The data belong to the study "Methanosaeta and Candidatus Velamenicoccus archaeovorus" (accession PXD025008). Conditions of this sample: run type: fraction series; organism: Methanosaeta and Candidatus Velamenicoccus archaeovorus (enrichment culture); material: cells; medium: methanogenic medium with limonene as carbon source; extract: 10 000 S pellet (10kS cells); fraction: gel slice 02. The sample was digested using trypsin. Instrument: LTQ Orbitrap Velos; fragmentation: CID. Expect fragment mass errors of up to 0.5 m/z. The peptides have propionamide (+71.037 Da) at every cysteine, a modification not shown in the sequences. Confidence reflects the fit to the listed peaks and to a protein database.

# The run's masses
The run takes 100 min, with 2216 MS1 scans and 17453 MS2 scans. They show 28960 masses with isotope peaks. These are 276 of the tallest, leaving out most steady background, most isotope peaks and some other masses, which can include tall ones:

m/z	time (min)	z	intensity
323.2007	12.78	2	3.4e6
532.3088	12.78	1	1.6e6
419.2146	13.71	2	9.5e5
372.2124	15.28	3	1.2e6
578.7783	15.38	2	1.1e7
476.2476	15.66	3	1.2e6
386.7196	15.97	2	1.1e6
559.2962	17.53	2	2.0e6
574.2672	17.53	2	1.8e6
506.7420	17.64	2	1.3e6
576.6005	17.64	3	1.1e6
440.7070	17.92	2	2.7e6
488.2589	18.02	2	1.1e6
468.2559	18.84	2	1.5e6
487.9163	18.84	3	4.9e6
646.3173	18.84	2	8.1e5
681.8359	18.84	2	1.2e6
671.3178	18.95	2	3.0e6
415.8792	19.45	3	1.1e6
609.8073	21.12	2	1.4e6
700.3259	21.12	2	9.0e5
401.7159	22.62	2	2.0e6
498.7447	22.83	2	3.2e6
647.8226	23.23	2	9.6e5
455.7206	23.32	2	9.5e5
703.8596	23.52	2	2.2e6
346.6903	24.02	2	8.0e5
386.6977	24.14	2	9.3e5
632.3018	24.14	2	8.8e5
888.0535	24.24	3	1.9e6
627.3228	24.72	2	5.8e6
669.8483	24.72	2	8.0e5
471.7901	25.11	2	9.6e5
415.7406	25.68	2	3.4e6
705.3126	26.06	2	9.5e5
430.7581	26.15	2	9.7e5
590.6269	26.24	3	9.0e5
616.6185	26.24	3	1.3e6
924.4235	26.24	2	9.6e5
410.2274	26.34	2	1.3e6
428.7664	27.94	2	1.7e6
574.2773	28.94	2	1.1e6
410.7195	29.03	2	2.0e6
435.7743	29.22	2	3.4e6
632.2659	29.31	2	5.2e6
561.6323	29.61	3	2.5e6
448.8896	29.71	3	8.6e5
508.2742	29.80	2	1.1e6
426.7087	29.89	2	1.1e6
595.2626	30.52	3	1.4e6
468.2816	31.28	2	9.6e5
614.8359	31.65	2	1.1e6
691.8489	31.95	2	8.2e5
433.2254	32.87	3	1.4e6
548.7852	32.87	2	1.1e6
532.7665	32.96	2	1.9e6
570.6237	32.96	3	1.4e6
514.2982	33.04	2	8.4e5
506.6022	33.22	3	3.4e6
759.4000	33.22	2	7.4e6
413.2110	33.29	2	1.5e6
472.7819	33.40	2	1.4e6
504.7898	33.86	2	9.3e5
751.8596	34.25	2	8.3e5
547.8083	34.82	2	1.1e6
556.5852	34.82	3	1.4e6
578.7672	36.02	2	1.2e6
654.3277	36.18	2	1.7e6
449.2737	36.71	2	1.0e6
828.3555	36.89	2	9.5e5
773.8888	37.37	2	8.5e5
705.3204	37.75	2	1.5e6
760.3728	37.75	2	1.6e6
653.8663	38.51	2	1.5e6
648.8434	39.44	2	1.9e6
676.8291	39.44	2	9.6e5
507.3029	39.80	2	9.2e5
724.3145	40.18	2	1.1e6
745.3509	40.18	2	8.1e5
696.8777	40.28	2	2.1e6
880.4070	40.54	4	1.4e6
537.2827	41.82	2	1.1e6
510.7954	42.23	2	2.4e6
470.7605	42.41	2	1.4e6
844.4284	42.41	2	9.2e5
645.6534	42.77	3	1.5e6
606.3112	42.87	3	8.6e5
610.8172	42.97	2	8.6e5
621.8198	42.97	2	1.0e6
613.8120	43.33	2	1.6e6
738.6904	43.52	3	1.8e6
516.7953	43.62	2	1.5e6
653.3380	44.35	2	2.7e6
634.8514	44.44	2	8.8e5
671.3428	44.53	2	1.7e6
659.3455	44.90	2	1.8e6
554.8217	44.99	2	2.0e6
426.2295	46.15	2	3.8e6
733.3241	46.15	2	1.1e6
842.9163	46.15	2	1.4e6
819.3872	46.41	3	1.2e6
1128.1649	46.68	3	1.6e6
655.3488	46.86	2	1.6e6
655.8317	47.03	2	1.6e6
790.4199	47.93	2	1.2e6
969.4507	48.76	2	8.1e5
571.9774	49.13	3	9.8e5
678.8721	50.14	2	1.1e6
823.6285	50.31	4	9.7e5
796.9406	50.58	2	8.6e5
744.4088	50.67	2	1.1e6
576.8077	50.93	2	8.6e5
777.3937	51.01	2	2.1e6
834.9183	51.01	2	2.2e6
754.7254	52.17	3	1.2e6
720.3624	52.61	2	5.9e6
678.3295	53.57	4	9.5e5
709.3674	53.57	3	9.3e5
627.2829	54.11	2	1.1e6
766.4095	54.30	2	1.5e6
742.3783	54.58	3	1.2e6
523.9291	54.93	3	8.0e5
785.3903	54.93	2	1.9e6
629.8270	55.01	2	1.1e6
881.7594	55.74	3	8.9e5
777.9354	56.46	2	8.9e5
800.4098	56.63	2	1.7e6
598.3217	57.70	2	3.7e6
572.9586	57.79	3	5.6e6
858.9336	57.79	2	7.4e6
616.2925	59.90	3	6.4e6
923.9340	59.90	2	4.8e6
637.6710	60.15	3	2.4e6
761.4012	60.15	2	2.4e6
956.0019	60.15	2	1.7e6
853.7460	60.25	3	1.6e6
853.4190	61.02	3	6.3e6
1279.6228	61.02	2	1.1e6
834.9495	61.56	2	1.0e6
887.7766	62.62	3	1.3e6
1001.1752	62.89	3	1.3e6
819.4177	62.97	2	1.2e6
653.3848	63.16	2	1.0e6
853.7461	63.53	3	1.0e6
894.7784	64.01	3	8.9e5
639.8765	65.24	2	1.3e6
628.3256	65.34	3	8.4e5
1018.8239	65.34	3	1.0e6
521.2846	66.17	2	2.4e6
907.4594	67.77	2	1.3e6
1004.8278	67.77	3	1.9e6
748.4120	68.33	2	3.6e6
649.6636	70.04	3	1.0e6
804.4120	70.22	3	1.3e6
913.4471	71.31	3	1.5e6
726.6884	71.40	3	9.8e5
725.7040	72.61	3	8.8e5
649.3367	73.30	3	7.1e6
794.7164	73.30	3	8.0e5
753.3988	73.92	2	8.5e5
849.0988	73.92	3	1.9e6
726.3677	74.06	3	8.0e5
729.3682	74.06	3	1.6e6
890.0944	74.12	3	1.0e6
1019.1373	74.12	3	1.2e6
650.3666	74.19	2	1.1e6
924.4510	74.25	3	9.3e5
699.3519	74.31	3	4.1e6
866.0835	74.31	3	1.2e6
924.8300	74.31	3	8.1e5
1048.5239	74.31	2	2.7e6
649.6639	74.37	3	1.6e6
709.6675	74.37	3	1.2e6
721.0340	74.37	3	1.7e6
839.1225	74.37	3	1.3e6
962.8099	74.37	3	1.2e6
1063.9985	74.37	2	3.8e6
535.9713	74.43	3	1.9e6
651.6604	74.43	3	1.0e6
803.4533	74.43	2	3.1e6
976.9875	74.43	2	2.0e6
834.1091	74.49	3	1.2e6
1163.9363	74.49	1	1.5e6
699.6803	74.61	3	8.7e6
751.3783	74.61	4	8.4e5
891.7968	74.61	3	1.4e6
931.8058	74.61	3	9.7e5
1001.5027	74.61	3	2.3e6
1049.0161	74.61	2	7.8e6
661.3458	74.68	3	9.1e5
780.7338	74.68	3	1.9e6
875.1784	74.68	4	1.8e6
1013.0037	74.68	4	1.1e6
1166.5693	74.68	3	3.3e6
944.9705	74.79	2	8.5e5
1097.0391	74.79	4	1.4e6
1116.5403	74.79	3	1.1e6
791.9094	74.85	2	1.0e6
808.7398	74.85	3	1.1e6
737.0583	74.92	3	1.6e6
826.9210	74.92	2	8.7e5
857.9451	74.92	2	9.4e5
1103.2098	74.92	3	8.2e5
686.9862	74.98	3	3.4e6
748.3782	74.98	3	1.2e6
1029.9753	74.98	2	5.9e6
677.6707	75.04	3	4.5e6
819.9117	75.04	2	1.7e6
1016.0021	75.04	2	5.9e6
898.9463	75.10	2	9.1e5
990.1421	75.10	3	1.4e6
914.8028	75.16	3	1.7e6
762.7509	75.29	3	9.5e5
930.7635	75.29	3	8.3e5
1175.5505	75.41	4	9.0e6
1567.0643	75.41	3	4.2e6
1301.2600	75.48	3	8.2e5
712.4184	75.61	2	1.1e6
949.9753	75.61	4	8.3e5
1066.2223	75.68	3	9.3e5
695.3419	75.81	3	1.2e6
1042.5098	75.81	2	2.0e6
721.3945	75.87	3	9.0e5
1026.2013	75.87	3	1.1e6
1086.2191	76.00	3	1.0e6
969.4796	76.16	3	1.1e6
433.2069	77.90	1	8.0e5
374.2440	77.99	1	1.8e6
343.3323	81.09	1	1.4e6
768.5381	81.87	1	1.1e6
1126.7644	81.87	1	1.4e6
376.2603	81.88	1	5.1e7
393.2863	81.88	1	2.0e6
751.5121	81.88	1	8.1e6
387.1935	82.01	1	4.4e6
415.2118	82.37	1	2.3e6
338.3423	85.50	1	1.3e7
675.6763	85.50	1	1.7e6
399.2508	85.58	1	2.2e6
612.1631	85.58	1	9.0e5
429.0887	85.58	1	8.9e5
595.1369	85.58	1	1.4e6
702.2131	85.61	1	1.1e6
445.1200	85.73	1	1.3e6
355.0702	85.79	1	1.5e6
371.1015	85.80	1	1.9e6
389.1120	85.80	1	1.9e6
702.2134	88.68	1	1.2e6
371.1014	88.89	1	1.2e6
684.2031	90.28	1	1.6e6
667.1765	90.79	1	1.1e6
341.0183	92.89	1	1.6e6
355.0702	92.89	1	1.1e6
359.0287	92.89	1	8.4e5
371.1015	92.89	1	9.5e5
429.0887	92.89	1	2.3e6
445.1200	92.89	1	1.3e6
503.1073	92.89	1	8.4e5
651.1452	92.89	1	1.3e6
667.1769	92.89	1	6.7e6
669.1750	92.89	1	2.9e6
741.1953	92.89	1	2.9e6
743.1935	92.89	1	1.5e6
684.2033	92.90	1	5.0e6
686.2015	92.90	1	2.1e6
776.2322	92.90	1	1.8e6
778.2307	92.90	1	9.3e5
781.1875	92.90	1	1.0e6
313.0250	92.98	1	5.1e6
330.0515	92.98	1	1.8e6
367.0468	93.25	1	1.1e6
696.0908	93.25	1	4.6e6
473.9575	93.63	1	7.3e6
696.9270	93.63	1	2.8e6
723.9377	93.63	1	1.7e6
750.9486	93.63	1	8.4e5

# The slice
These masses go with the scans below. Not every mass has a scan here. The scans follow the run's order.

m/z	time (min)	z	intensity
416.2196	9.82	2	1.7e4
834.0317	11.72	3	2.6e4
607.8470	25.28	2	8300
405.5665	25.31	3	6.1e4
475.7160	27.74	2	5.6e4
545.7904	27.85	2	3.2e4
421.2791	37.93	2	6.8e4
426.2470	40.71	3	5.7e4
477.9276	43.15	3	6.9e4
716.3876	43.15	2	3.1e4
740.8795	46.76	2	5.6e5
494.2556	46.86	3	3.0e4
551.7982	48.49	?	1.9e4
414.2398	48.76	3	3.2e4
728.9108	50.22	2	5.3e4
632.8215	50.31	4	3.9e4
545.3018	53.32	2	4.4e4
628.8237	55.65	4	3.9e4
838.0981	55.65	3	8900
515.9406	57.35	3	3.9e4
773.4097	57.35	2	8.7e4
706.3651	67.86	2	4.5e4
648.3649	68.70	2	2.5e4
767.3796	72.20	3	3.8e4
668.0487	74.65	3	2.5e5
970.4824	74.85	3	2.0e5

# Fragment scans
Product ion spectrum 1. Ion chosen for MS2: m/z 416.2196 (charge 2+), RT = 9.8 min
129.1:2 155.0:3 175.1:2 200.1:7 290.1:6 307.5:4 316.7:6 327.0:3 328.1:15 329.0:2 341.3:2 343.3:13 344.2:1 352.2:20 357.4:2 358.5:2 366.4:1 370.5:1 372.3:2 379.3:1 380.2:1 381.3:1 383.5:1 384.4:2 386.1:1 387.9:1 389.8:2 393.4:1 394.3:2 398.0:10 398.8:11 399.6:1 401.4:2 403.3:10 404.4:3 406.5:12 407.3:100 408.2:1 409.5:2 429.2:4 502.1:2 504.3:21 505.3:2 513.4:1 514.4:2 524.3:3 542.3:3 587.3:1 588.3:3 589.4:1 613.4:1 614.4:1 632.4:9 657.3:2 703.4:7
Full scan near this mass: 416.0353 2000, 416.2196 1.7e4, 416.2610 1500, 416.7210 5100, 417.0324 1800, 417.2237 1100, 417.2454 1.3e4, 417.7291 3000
Candidate peptides:
1. GAAQTIDR [99%]
Annotated peaks: precursor-18(2+) = 407.3, y4 = 504.3, y6(2+) = 352.2, b4 = 328.1, y6-18(2+) = 343.3, y3 = 403.3, y5 = 632.4, b3 = 200.1, y6 = 703.4, y2 = 290.1, y5(2+) = 316.7, b5 = 429.2, y3 isotope = 404.4, b6-18 = 524.3, b6 = 542.3, y1 = 175.1, y4 isotope = 505.3

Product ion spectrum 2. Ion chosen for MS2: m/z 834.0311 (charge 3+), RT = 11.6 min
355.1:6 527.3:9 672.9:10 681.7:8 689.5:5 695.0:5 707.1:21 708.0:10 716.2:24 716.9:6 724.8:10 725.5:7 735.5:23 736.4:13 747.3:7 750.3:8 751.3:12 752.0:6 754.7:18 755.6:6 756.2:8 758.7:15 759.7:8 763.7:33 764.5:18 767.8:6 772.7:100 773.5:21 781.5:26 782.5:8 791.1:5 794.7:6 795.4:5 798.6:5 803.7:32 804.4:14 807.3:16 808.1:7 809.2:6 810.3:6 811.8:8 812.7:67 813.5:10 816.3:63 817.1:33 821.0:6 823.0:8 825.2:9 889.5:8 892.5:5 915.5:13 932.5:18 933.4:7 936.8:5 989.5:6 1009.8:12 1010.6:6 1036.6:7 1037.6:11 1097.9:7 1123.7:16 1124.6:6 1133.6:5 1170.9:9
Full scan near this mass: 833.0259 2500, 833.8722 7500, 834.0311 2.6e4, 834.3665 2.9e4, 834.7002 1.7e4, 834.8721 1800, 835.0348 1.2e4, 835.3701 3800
Candidate peptides: no confident match

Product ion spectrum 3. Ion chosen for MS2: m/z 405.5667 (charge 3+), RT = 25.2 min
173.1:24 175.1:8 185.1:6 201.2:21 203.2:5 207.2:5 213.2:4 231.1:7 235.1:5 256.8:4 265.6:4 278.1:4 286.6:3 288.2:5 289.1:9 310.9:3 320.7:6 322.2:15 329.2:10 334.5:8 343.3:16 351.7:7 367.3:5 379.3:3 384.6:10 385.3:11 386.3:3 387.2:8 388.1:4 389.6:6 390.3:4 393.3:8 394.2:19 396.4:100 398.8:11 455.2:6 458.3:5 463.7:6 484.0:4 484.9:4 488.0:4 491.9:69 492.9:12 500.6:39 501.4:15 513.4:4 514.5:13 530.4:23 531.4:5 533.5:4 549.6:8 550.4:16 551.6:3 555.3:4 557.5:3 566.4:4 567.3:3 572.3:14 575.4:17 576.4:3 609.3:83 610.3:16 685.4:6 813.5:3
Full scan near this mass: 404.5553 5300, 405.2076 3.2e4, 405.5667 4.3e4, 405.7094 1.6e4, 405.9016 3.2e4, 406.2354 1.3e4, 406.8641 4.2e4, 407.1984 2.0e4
Candidate peptides:
1. TKDINLQINR [99%]
Annotated peaks: b3(2+) = 173.1, y4 = 530.4, b6(2+) = 343.3, y5(2+) = 322.2, b5 = 572.3, y3-17 = 385.3, y2 = 289.1, y1 = 175.1, b6 = 685.4, b4 = 458.3, y4 isotope = 531.4, y6(2+) = 379.3, y9(2+) = 557.5, y3-17 isotope = 386.3, b7 = 813.5

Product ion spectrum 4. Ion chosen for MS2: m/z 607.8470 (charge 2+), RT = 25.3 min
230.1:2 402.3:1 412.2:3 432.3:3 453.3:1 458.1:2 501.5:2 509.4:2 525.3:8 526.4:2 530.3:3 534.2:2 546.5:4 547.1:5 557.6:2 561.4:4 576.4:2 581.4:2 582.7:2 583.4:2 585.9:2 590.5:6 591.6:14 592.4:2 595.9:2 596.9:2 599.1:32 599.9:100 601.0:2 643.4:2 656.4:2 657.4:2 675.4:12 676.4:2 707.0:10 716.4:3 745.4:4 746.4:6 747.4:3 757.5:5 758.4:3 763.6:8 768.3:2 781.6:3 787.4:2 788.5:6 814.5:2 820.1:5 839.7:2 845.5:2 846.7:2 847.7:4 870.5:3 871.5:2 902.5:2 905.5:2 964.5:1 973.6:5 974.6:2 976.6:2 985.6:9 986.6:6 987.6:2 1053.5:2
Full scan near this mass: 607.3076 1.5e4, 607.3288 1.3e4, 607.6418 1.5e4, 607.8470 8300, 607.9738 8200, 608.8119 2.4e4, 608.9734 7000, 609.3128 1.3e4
Candidate peptides:
1. TKDINLQINR [90%]
Annotated peaks: precursor-18(2+) = 599.1, y8 = 985.6, y8 isotope = 986.6, y6 = 757.5, y6 isotope = 758.4, y4 = 530.3, y7 = 870.5, y5 = 643.4, y7 isotope = 871.5

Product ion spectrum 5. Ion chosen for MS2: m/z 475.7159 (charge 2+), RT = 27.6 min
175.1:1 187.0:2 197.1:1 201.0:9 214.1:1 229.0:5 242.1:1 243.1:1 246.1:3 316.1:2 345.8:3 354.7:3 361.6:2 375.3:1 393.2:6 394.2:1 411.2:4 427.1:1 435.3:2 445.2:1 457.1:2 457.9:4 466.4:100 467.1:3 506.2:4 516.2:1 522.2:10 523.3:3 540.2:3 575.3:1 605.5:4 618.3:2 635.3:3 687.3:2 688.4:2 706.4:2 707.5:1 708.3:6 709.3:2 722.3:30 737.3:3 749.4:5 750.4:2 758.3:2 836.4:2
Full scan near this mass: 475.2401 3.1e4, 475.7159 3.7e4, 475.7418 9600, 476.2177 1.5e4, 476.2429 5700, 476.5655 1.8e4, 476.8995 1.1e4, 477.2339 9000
Candidate peptides:
1. DISEAMER [99%]
Annotated peaks: precursor-18(2+) = 466.4, y6 = 722.3, a2 = 201.0, b2 = 229.0, y4 = 506.2, y5 = 635.3, b3 = 316.1

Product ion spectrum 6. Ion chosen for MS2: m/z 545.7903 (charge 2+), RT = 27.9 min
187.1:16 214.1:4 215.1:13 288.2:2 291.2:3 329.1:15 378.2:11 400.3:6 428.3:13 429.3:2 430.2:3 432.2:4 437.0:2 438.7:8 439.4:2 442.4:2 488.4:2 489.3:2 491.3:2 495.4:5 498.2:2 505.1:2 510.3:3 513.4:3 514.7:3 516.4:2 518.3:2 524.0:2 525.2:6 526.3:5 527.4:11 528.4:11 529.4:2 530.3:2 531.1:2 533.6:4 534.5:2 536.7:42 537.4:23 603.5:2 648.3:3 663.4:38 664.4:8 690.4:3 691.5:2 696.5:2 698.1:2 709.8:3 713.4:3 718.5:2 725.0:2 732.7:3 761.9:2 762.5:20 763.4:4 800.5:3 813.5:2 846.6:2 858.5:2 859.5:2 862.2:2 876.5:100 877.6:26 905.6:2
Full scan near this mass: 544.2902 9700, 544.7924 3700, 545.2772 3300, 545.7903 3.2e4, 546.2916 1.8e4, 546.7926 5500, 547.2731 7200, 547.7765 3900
Candidate peptides:
1. TLNVN(+0.98)GISGSK [99%]
Annotated peaks: y9 = 876.5, precursor-18(2+) = 536.7, y7 = 663.4, y9 isotope = 877.6, y8 = 762.5, a2 = 187.1, b3 = 329.1, b4 = 428.3, b2 = 215.1, y4 = 378.2, y9(2+) = 438.7, y7 isotope = 664.4, b5-18 = 525.2, a4 = 400.3, y10(2+) = 495.4, y8 isotope = 763.4, y3 = 291.2, b7 = 713.4, b8 = 800.5, b4 isotope = 429.3, y9-17 = 859.5, b7-17 = 696.5, y5 = 491.3, y9-18 = 858.5

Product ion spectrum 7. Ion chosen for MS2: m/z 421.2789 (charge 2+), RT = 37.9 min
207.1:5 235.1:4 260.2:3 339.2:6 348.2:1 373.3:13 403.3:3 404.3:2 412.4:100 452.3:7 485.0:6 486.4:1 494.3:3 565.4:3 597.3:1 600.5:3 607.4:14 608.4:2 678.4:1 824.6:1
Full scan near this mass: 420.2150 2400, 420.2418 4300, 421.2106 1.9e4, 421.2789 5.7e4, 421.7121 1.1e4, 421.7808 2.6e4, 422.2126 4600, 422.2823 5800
Candidate peptides:
1. QLNIILK [90%]
Annotated peaks: precursor-18(2+) = 412.4, y3 = 373.3, b4-17 = 452.3, b3-17 = 339.2, b5-17 = 565.4, y2 = 260.2, y5 = 600.5, b6-17 = 678.4

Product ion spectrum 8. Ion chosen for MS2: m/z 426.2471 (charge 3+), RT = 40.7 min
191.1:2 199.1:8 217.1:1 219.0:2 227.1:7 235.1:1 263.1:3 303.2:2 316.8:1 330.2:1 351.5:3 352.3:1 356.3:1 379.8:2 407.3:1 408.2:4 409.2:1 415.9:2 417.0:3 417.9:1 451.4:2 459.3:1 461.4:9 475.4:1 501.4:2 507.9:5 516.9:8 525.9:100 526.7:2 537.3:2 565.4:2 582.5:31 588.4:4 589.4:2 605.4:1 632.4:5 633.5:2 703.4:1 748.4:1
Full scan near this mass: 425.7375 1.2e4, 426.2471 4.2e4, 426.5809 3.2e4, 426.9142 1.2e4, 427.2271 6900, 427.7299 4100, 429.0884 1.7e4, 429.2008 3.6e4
Candidate peptides:
1. ILEYVGAIDKR [99%]
Annotated peaks: y9(2+) = 525.9, y10(2+) = 582.5, y8(2+) = 461.4, y9-18(2+) = 516.9, a2 = 199.1, b2 = 227.1, y2 = 303.2

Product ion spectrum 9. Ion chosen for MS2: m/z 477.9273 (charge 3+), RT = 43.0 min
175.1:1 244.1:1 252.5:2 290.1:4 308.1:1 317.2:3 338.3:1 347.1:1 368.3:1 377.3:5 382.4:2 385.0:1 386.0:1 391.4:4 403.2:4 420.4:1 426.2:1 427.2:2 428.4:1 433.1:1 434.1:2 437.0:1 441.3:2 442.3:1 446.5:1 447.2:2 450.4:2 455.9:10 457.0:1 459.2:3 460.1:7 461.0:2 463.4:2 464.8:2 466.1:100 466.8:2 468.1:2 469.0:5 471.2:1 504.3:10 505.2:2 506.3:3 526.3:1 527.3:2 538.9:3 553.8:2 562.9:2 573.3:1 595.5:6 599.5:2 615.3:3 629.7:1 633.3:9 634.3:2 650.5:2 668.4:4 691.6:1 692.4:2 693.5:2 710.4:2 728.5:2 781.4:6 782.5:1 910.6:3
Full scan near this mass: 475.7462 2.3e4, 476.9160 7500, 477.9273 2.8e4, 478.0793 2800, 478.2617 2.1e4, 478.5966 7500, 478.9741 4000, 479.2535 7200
Candidate peptides:
1. EIIKDSIETIDR [99%]
Annotated peaks: y4 = 504.3, b8-18(2+) = 455.9, y5 = 633.3, y10(2+) = 595.5, b7-18 = 781.4, y3 = 403.2, y2 = 290.1, b6-18 = 668.4, y9(2+) = 538.9, b9-18(2+) = 506.3, y5(2+) = 317.2, y5-18 = 615.3, b8-18 = 910.6, b8(2+) = 464.8, b10-18(2+) = 562.9, y5 isotope = 634.3, y4 isotope = 505.2, b7-18 isotope = 782.5

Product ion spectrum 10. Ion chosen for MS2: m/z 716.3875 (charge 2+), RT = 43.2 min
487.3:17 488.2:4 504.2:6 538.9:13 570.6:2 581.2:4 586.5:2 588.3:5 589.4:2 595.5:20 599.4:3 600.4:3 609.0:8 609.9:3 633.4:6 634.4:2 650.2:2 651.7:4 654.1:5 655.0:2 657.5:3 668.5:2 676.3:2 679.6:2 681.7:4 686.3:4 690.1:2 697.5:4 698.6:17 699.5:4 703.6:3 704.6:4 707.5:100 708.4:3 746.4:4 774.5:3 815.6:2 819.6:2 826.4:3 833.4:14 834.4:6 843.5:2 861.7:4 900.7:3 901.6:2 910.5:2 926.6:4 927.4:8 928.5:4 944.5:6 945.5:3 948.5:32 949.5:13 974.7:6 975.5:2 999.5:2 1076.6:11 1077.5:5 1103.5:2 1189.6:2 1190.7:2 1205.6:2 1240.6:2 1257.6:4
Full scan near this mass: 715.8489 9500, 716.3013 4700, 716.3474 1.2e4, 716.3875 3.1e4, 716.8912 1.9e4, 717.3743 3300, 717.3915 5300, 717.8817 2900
The same neutral mass as scan 9, at another charge and at about the same time. Shared peaks include that scan's y4, y5, y9(2+) and y10(2+).
Candidate peptides:
1. EIIKDSIETIDR [99%]
Annotated peaks: precursor-18(2+) = 707.5, y8 = 948.5, y10(2+) = 595.5, y4-17 = 487.3, y7 = 833.4, y9(2+) = 538.9, y8 isotope = 949.5, y9 = 1076.6, y4 = 504.2, y7 isotope = 834.4, y5 = 633.4, y9 isotope = 1077.5, y4-17 isotope = 488.2, b8 = 928.5, y6 = 746.4, b11 = 1257.6, b5 = 599.4, y10 = 1189.6, y5 isotope = 634.4, b11-17 = 1240.6, b8-18 = 910.5

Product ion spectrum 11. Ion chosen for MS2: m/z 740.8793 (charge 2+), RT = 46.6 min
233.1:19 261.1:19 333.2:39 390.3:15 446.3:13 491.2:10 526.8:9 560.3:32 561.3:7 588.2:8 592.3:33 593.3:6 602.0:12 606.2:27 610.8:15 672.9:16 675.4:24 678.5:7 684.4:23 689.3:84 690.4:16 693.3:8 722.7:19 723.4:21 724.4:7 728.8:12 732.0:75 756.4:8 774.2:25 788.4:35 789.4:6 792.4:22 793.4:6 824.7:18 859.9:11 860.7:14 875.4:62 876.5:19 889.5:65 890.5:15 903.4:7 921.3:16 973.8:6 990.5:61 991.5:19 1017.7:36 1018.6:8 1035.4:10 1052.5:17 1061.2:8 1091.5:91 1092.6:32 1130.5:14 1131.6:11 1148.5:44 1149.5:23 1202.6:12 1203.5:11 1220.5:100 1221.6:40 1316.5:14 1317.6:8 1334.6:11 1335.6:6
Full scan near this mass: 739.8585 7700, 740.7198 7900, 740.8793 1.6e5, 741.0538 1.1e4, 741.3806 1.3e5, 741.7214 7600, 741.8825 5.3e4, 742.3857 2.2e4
Candidate peptides:
1. IFETDSVENISVK [99%]
Annotated peaks: y11 = 1220.5, y10 = 1091.5, y6 = 689.3, precursor-18(2+) = 732.0, y8 = 875.4, y9 = 990.5, b10 = 1148.5, y11 isotope = 1221.6, y3 = 333.2, y7 = 788.4, y10 isotope = 1092.6, y5 = 560.3, b5 = 606.2, y12-18(2+) or b6-18 = 675.4, y12(2+) = 684.4, b10 isotope = 1149.5, b7 = 792.4, y9 isotope = 991.5, b2 = 261.1, a2 = 233.1, y8 isotope = 876.5, b8 = 921.3, y6 isotope = 690.4, b3 = 390.3, y11(2+) = 610.8, b10-18 = 1130.5, b12-18 = 1316.5, y4 = 446.3, y11-18 = 1202.6, b10-18 isotope = 1131.6, b12 = 1334.6, b9 = 1035.4, b4 = 491.2, b5-18 = 588.2, b6 = 693.3, b8-18 = 903.4, y5 isotope = 561.3, b12 isotope = 1335.6, y7 isotope = 789.4, b7 isotope = 793.4

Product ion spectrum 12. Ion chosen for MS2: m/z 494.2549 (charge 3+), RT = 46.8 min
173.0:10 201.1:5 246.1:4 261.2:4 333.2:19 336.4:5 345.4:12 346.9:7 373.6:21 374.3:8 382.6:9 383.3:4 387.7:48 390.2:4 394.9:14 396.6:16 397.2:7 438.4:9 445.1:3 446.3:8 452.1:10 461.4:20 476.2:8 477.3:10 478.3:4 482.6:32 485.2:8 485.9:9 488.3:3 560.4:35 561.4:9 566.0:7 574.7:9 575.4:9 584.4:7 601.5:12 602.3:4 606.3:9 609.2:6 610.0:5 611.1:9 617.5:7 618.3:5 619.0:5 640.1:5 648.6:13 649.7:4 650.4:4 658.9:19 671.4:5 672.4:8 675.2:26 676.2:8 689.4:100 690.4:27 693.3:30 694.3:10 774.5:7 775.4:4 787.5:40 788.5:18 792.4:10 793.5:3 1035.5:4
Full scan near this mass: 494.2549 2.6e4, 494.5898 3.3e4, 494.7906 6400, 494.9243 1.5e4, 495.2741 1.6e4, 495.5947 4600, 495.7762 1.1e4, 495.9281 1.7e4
The same neutral mass as scan 11, in a different charge state and at about the same time. The peaks in common include scan 11's b6, b7, b9, y3, y4, y5, y6 and y11(2+).
Candidate peptides:
1. IFETDSVENISVK [99%]
Annotated peaks: y6 = 689.4, b7-18(2+) = 387.7, y5 = 560.4, b6 = 693.3, y6 isotope = 690.4, b8(2+) = 461.4, b12-18(2+) = 658.9, y3 = 333.2, y7(2+) = 394.9, y6(2+) = 345.4, b7 = 792.4, b6 isotope = 694.3, y5 isotope = 561.4, y11(2+) = 611.1, b10(2+) = 574.7, y8(2+) = 438.4, b5 = 606.3, y4 = 446.3, b10-18(2+) = 566.0, y6-18 = 671.4, b2 = 261.2, b3 = 390.2, b9 = 1035.5, b7 isotope = 793.5

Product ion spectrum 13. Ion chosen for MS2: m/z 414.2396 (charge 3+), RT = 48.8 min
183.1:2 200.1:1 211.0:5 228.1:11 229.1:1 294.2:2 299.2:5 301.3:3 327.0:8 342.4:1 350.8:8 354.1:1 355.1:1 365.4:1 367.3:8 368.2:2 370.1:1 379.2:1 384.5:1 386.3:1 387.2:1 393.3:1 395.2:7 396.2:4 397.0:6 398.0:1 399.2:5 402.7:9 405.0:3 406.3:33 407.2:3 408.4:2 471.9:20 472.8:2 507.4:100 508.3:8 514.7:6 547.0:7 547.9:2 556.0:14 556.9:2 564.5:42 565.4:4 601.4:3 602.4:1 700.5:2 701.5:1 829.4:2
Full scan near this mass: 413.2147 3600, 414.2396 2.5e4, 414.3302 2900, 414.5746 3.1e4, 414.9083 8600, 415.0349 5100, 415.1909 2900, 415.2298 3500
Candidate peptides:
1. LNALEVGHIFK [99%]
Annotated peaks: y9(2+) = 507.4, y10(2+) = 564.5, y7-18(2+) = 406.3, y8(2+) = 471.9, b2 = 228.1, y6(2+) = 350.8, b4-17 = 395.2, b3 = 299.2, b2-17 = 211.0, y5 = 601.4, y5(2+) = 301.3, y6 = 700.5, y7 = 829.4, y5 isotope = 602.4, y6 isotope = 701.5

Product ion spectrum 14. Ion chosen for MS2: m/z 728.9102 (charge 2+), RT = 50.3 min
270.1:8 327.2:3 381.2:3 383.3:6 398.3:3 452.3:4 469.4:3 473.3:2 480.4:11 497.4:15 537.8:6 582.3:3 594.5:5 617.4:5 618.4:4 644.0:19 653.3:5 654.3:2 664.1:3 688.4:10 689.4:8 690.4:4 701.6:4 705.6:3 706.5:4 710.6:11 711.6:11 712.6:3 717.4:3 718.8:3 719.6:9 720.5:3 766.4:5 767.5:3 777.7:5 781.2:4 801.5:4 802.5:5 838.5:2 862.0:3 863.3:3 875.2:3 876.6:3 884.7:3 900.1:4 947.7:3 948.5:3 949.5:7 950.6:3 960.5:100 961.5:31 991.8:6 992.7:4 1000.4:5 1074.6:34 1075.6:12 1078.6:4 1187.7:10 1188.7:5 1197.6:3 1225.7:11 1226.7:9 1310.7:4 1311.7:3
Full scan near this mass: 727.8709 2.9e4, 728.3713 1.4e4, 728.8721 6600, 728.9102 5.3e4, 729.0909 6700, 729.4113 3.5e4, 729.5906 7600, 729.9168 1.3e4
Candidate peptides:
1. AVVLNPEFNNVIK [99%]
Annotated peaks: y8 = 960.5, y9 = 1074.6, y8 isotope = 961.5, y11(2+) = 644.0, b5 = 497.4, y9 isotope = 1075.6, b5-17 = 480.4, y10 = 1187.7, precursor-18(2+) = 719.6, b3 = 270.1, y9(2+) = 537.8, b4 = 383.3, y10 isotope = 1188.7, b7-17 = 706.5, b12 = 1310.7, y6-17 = 717.4, a5 = 469.4, b12 isotope = 1311.7, b11 = 1197.6, y4 = 473.3

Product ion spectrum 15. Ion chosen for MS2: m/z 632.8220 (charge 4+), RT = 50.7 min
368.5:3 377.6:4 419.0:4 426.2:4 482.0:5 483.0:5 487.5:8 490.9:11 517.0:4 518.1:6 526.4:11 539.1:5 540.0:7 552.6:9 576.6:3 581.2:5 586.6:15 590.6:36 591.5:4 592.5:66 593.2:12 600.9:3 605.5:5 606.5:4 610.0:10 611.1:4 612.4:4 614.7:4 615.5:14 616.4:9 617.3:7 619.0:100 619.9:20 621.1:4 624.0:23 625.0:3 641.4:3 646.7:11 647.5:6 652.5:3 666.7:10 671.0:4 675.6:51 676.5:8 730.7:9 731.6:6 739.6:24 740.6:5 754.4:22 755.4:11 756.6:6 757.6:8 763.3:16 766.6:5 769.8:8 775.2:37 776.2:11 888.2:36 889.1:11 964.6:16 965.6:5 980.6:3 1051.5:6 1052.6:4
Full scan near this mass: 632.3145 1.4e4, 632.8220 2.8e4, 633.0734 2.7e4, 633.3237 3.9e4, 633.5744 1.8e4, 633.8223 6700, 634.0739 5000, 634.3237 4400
Candidate peptides:
1. LKYDSM(+15.99)PEAQLGTLEIHGPIDGK [99%]
Annotated peaks: y12(2+) = 619.0, y17(3+) = 592.5, y13(2+) or b12(2+) = 675.6, y15(2+) = 775.2, y17(2+) = 888.2, y11(2+) = 590.6, y14(2+) = 739.6, b6 = 754.4, y21(3+) = 763.3, b6 isotope = 755.4, b11(2+) = 646.7, b8(2+) = 490.9, b9(2+) = 526.4, y12-18(2+) = 610.0, b9 = 1051.5, b9 isotope = 1052.6, b8 = 980.6

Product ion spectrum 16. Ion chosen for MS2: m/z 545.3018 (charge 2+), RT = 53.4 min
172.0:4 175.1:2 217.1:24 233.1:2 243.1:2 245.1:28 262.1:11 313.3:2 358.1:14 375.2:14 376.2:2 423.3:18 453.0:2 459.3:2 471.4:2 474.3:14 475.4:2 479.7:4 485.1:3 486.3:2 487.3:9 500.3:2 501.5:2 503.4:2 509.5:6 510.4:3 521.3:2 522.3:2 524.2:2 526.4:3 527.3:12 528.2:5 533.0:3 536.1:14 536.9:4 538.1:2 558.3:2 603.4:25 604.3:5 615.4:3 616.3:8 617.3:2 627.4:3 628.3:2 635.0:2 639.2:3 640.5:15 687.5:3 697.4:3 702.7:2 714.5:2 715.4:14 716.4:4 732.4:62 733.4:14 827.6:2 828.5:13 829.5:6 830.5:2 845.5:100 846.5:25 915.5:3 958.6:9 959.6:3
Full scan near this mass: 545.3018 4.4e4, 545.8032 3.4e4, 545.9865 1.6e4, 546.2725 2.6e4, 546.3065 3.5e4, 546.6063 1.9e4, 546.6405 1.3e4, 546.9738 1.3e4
Candidate peptides:
1. MLIEEVISR [99%]
Annotated peaks: y7 = 845.5, y6 = 732.4, b2 or y2-17 = 245.1, y7 isotope = 846.5, y5 = 603.4, a2 = 217.1, y7(2+) = 423.3, y4 = 474.3, precursor-18(2+) = 536.1, b3 = 358.1, y6 isotope = 733.4, b6 = 715.4, y3 = 375.2, b7 = 828.5, y2 = 262.1, b4 = 487.3, y8 = 958.6, b5 = 616.3, b7 isotope = 829.5, y5 isotope = 604.3, b6 isotope = 716.4, b8 = 915.5, b6-18 = 697.4, y8 isotope = 959.6, a4 = 459.3, y7-18 = 827.6, y1 = 175.1, b5 isotope = 617.3, y3 isotope = 376.2, y4 isotope = 475.4

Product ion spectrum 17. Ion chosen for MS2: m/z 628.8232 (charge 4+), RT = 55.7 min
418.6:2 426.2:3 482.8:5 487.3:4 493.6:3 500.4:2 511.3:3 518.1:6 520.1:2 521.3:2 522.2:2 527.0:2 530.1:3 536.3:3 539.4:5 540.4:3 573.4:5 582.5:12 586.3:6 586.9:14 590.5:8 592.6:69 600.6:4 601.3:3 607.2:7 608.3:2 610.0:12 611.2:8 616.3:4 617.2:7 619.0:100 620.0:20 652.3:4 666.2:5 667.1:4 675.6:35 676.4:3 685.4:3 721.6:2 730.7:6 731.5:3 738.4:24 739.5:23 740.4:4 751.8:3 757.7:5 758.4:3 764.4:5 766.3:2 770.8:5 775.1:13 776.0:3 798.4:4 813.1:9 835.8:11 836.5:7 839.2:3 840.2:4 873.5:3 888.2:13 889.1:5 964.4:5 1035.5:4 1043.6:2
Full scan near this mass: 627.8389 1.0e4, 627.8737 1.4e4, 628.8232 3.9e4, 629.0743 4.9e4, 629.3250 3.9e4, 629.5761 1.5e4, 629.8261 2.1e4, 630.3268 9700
Relative to scan 15, the neutral mass is about 16.00 Da lighter. Recurring here: that scan's y12(2+), y15(2+), y17(2+) and y17(3+). Shifted by that mass: scan 15's b6 to 738.4, b8 to 964.4, b9 to 1035.5.
Candidate peptides:
1. LKYDSMPEAQLGTLEIHGPIDGK [99%]
Annotated peaks: y12(2+) = 619.0, y17(3+) = 592.6, y13(2+) = 675.6, b6 = 738.4, y17(2+) = 888.2, y15(2+) = 775.1, y12-18(2+) = 610.0, b10(2+) = 582.5, b5 = 607.2, y6 = 586.3, b8 = 964.4, b9 = 1035.5, b5 isotope = 608.3

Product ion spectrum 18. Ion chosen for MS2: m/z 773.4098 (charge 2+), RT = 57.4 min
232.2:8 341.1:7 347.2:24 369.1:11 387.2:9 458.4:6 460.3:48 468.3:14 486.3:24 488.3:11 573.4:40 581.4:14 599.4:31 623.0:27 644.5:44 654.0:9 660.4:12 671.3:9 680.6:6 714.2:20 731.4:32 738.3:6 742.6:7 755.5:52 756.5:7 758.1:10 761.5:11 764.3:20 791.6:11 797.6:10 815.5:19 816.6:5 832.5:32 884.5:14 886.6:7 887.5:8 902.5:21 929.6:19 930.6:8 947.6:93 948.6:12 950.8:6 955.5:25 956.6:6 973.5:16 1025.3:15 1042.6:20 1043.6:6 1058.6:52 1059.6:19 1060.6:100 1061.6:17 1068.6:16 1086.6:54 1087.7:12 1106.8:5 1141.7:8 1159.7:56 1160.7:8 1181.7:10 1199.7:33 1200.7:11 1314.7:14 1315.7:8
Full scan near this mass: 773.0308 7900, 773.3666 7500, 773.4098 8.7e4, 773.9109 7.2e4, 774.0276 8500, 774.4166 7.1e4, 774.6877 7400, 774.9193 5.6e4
Candidate peptides:
1. ADTVVLDTSAIIDGR [99%]
Annotated peaks: y10 = 1060.6, y9 = 947.6, y11 = 1159.7, b11 = 1086.6, y4 = 460.3, y6 = 644.5, y5 = 573.4, b12 = 1199.7, y8 = 832.5, y7 = 731.4, b6 = 599.4, b10-18 = 955.5, b5 = 486.3, y3 = 347.2, b9 = 902.5, precursor-18(2+) = 764.3, y10-18 = 1042.6, b8 = 815.5, y10 isotope = 1061.6, b10 = 973.5, b11-18 = 1068.6, b5-18 = 468.3, b9-18 = 884.5, b13 = 1314.7, b6-18 = 581.4, y9 isotope = 948.6, b11 isotope = 1087.7, b12 isotope = 1200.7, b12-18 = 1181.7, b4 = 387.2, y11-18 = 1141.7, b13 isotope = 1315.7, y2 = 232.2, y11 isotope = 1160.7, a5 = 458.4, y13(2+) = 680.6, b10-18 isotope = 956.6, b8 isotope = 816.6

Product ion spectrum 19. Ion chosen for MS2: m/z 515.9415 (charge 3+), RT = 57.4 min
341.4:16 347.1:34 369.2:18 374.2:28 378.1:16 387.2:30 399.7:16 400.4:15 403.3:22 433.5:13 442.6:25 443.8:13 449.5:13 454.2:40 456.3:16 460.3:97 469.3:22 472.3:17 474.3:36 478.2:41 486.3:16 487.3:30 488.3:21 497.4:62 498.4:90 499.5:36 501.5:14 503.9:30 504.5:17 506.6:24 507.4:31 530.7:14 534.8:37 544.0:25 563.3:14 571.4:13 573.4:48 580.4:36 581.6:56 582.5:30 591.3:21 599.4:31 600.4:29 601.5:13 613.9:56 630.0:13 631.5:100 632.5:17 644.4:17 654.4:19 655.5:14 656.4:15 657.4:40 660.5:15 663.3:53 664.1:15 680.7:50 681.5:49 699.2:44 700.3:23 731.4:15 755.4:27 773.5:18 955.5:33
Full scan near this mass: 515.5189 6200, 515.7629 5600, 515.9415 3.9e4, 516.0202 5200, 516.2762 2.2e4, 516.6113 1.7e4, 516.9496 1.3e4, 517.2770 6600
The same neutral mass as scan 18, in a different charge state and at about the same time. The peaks in common include that scan's b5, b6, y3, y4, y5, y6, y7 and y13(2+).
Candidate peptides:
1. ADTVVLDTSAIIDGR [99%]
Annotated peaks: y4 = 460.3, y13(2+) = 680.7, y5 = 573.4, b11-18(2+) = 534.8, y11(2+) = 580.4, y9(2+) = 474.3, y3 = 347.1, b6 = 599.4, b10(2+) = 487.3, b4 = 387.2, b11(2+) = 544.0, b4-18 = 369.2, y6 = 644.4, b5 = 486.3, y7 = 731.4, a6 or y11-18(2+) = 571.4, y12(2+) = 630.0

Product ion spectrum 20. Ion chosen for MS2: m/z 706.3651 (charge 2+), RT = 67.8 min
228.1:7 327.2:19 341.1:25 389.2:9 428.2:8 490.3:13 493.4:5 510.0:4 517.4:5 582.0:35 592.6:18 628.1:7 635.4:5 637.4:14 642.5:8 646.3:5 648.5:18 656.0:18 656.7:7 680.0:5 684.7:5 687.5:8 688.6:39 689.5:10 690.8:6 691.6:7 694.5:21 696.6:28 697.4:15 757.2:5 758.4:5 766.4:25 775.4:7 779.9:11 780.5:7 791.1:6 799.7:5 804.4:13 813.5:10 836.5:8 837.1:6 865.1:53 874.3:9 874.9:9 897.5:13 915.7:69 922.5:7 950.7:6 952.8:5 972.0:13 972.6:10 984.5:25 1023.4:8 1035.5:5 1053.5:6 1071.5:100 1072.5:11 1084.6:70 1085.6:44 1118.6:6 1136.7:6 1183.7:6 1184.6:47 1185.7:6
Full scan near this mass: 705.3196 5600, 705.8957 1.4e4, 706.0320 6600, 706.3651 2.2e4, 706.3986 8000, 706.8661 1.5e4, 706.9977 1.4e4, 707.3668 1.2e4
Candidate peptides:
1. NLISSMEFTLTR [99%]
Annotated peaks: y9 = 1071.5, y10 = 1184.6, y8 = 984.5, y6 = 766.4, b3 = 341.1, y5 = 637.4, y7 = 897.5, y4 = 490.3, y9 isotope = 1072.5, y3 = 389.2, b4 = 428.2, b9 = 1023.4, b2 = 228.1, b8 = 922.5, b7 = 775.4, b10 = 1136.7, y10 isotope = 1185.7, y9-18 = 1053.5, b10-18 = 1118.6, b7-17 = 758.4, b6 = 646.3

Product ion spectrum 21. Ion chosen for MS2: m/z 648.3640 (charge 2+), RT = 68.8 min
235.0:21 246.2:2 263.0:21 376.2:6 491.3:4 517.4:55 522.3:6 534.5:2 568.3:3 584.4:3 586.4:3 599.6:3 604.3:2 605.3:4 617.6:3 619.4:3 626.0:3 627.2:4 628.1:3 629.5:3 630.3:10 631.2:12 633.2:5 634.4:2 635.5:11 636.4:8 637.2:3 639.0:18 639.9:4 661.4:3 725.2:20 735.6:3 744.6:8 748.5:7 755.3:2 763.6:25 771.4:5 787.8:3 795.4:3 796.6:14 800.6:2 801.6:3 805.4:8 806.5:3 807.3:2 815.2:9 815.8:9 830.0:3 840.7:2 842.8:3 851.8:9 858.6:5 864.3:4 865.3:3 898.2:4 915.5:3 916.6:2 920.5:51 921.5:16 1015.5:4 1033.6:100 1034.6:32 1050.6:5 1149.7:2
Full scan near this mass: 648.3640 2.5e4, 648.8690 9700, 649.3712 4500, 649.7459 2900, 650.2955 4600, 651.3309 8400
Candidate peptides:
1. YVLN(+0.98)GLLFEVK [99%]
Annotated peaks: y9 = 1033.6, y9(2+) = 517.4, y8 = 920.5, y9 isotope = 1034.6, a2 = 235.0, b2 = 263.0, b8 = 921.5, y5 = 635.5, y7 = 805.4, y6 = 748.5, b3 = 376.2, y4 = 522.3, b9 = 1050.6, y9-18 = 1015.5, b4 = 491.3, b6 = 661.4, y7 isotope = 806.5, b10 = 1149.7, y2 = 246.2

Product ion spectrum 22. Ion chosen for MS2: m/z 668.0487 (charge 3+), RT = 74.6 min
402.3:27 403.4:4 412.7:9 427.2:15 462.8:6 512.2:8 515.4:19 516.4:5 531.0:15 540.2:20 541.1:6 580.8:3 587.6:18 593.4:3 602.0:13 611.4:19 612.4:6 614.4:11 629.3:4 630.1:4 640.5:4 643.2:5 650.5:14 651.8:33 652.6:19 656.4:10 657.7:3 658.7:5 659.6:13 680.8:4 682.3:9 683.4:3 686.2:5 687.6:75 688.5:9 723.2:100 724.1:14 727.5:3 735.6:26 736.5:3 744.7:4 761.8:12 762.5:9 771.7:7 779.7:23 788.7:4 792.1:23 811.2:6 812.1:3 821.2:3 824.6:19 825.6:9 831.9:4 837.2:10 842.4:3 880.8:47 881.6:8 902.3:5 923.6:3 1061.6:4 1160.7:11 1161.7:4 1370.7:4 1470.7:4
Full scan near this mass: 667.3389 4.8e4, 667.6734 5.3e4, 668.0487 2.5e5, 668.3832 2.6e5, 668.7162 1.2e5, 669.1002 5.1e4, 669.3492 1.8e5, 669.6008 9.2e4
Candidate peptides:
1. ELSDLAAELHVPLVIGAVR [99%]
Annotated peaks: y14(2+) = 723.2, y13(2+) = 687.6, y17(2+) = 880.8, y12(2+) = 651.8, y4 = 402.3, b14-18(2+) = 735.6, b15-18(2+) = 792.1, y15(2+) = 779.7, b10(2+) or b5-18 = 540.2, y8 = 824.6, y5 = 515.4, b6-18 = 611.4, y11(2+) or y17(3+) = 587.6, y10(2+) = 531.0, b4-18 = 427.2, b11-18 = 1160.7, y6 = 614.4, y16(2+) = 837.2, y8 isotope = 825.6, b7-18 = 682.3, y8(2+) = 412.7, b6-18 isotope = 612.4, y5 isotope = 516.4, b10-18 = 1061.6, b6 = 629.3, b14(2+) = 744.7, b13-18 = 1370.7, b11-18 isotope = 1161.7, y4 isotope = 403.4, b7-18 isotope = 683.4, y7 = 727.5, y9 = 923.6

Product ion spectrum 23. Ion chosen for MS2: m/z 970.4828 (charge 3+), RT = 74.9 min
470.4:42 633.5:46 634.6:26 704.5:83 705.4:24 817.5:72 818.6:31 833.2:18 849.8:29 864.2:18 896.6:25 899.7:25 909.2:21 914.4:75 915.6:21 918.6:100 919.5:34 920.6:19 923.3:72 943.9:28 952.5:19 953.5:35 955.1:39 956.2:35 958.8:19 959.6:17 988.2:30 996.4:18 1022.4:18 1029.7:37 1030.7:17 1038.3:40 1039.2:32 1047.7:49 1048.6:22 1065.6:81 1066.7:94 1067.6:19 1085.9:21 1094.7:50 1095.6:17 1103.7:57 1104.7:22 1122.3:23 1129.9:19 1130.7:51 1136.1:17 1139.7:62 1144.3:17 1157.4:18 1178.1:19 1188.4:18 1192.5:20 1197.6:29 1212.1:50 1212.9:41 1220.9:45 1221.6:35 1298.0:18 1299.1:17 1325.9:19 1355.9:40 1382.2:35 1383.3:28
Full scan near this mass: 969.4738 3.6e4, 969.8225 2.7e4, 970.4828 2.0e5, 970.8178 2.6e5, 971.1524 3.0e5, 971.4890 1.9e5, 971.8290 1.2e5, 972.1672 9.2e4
Candidate peptides:
1. VTDSNWLAIHDESDNFFTIAYPILK [99%]
Annotated peaks: y8 = 918.6, y6 = 704.5, y9 = 1065.6, b16(2+) = 923.3, y7 = 817.5, b19(2+) = 1103.7, y18(2+) = 1047.7, y5 = 633.5, b21(2+) = 1220.9, y4 = 470.4, b24(2+) = 1382.2, y8 isotope = 919.5, y7 isotope = 818.6, b15(2+) = 849.8, y20(2+) = 1197.6, y6 isotope = 705.4, b23(2+) = 1325.9, y22(2+) = 1298.0, b17(2+) = 996.4

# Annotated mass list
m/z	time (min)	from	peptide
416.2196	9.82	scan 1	GAAQTIDR
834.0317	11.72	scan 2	no label
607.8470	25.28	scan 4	TKDINLQINR
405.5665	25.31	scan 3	TKDINLQINR
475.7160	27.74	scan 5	DISEAMER
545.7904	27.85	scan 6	TLNVN(+0.98)GISGSK
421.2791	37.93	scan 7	QLNIILK
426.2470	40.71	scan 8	ILEYVGAIDKR
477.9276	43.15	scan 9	EIIKDSIETIDR
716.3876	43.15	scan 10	EIIKDSIETIDR
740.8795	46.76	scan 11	IFETDSVENISVK
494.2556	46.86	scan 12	IFETDSVENISVK
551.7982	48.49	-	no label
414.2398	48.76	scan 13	LNALEVGHIFK
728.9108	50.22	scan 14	AVVLNPEFNNVIK
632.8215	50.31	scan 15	LKYDSM(+15.99)PEAQLGTLEIHGPIDGK
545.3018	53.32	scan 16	MLIEEVISR
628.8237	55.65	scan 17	LKYDSMPEAQLGTLEIHGPIDGK
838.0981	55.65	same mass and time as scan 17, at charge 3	LKYDSMPEAQLGTLEIHGPIDGK
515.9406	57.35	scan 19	ADTVVLDTSAIIDGR
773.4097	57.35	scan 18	ADTVVLDTSAIIDGR
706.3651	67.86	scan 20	NLISSMEFTLTR
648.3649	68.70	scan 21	YVLN(+0.98)GLLFEVK
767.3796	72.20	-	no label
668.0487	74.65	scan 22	ELSDLAAELHVPLVIGAVR
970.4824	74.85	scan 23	VTDSNWLAIHDESDNFFTIAYPILK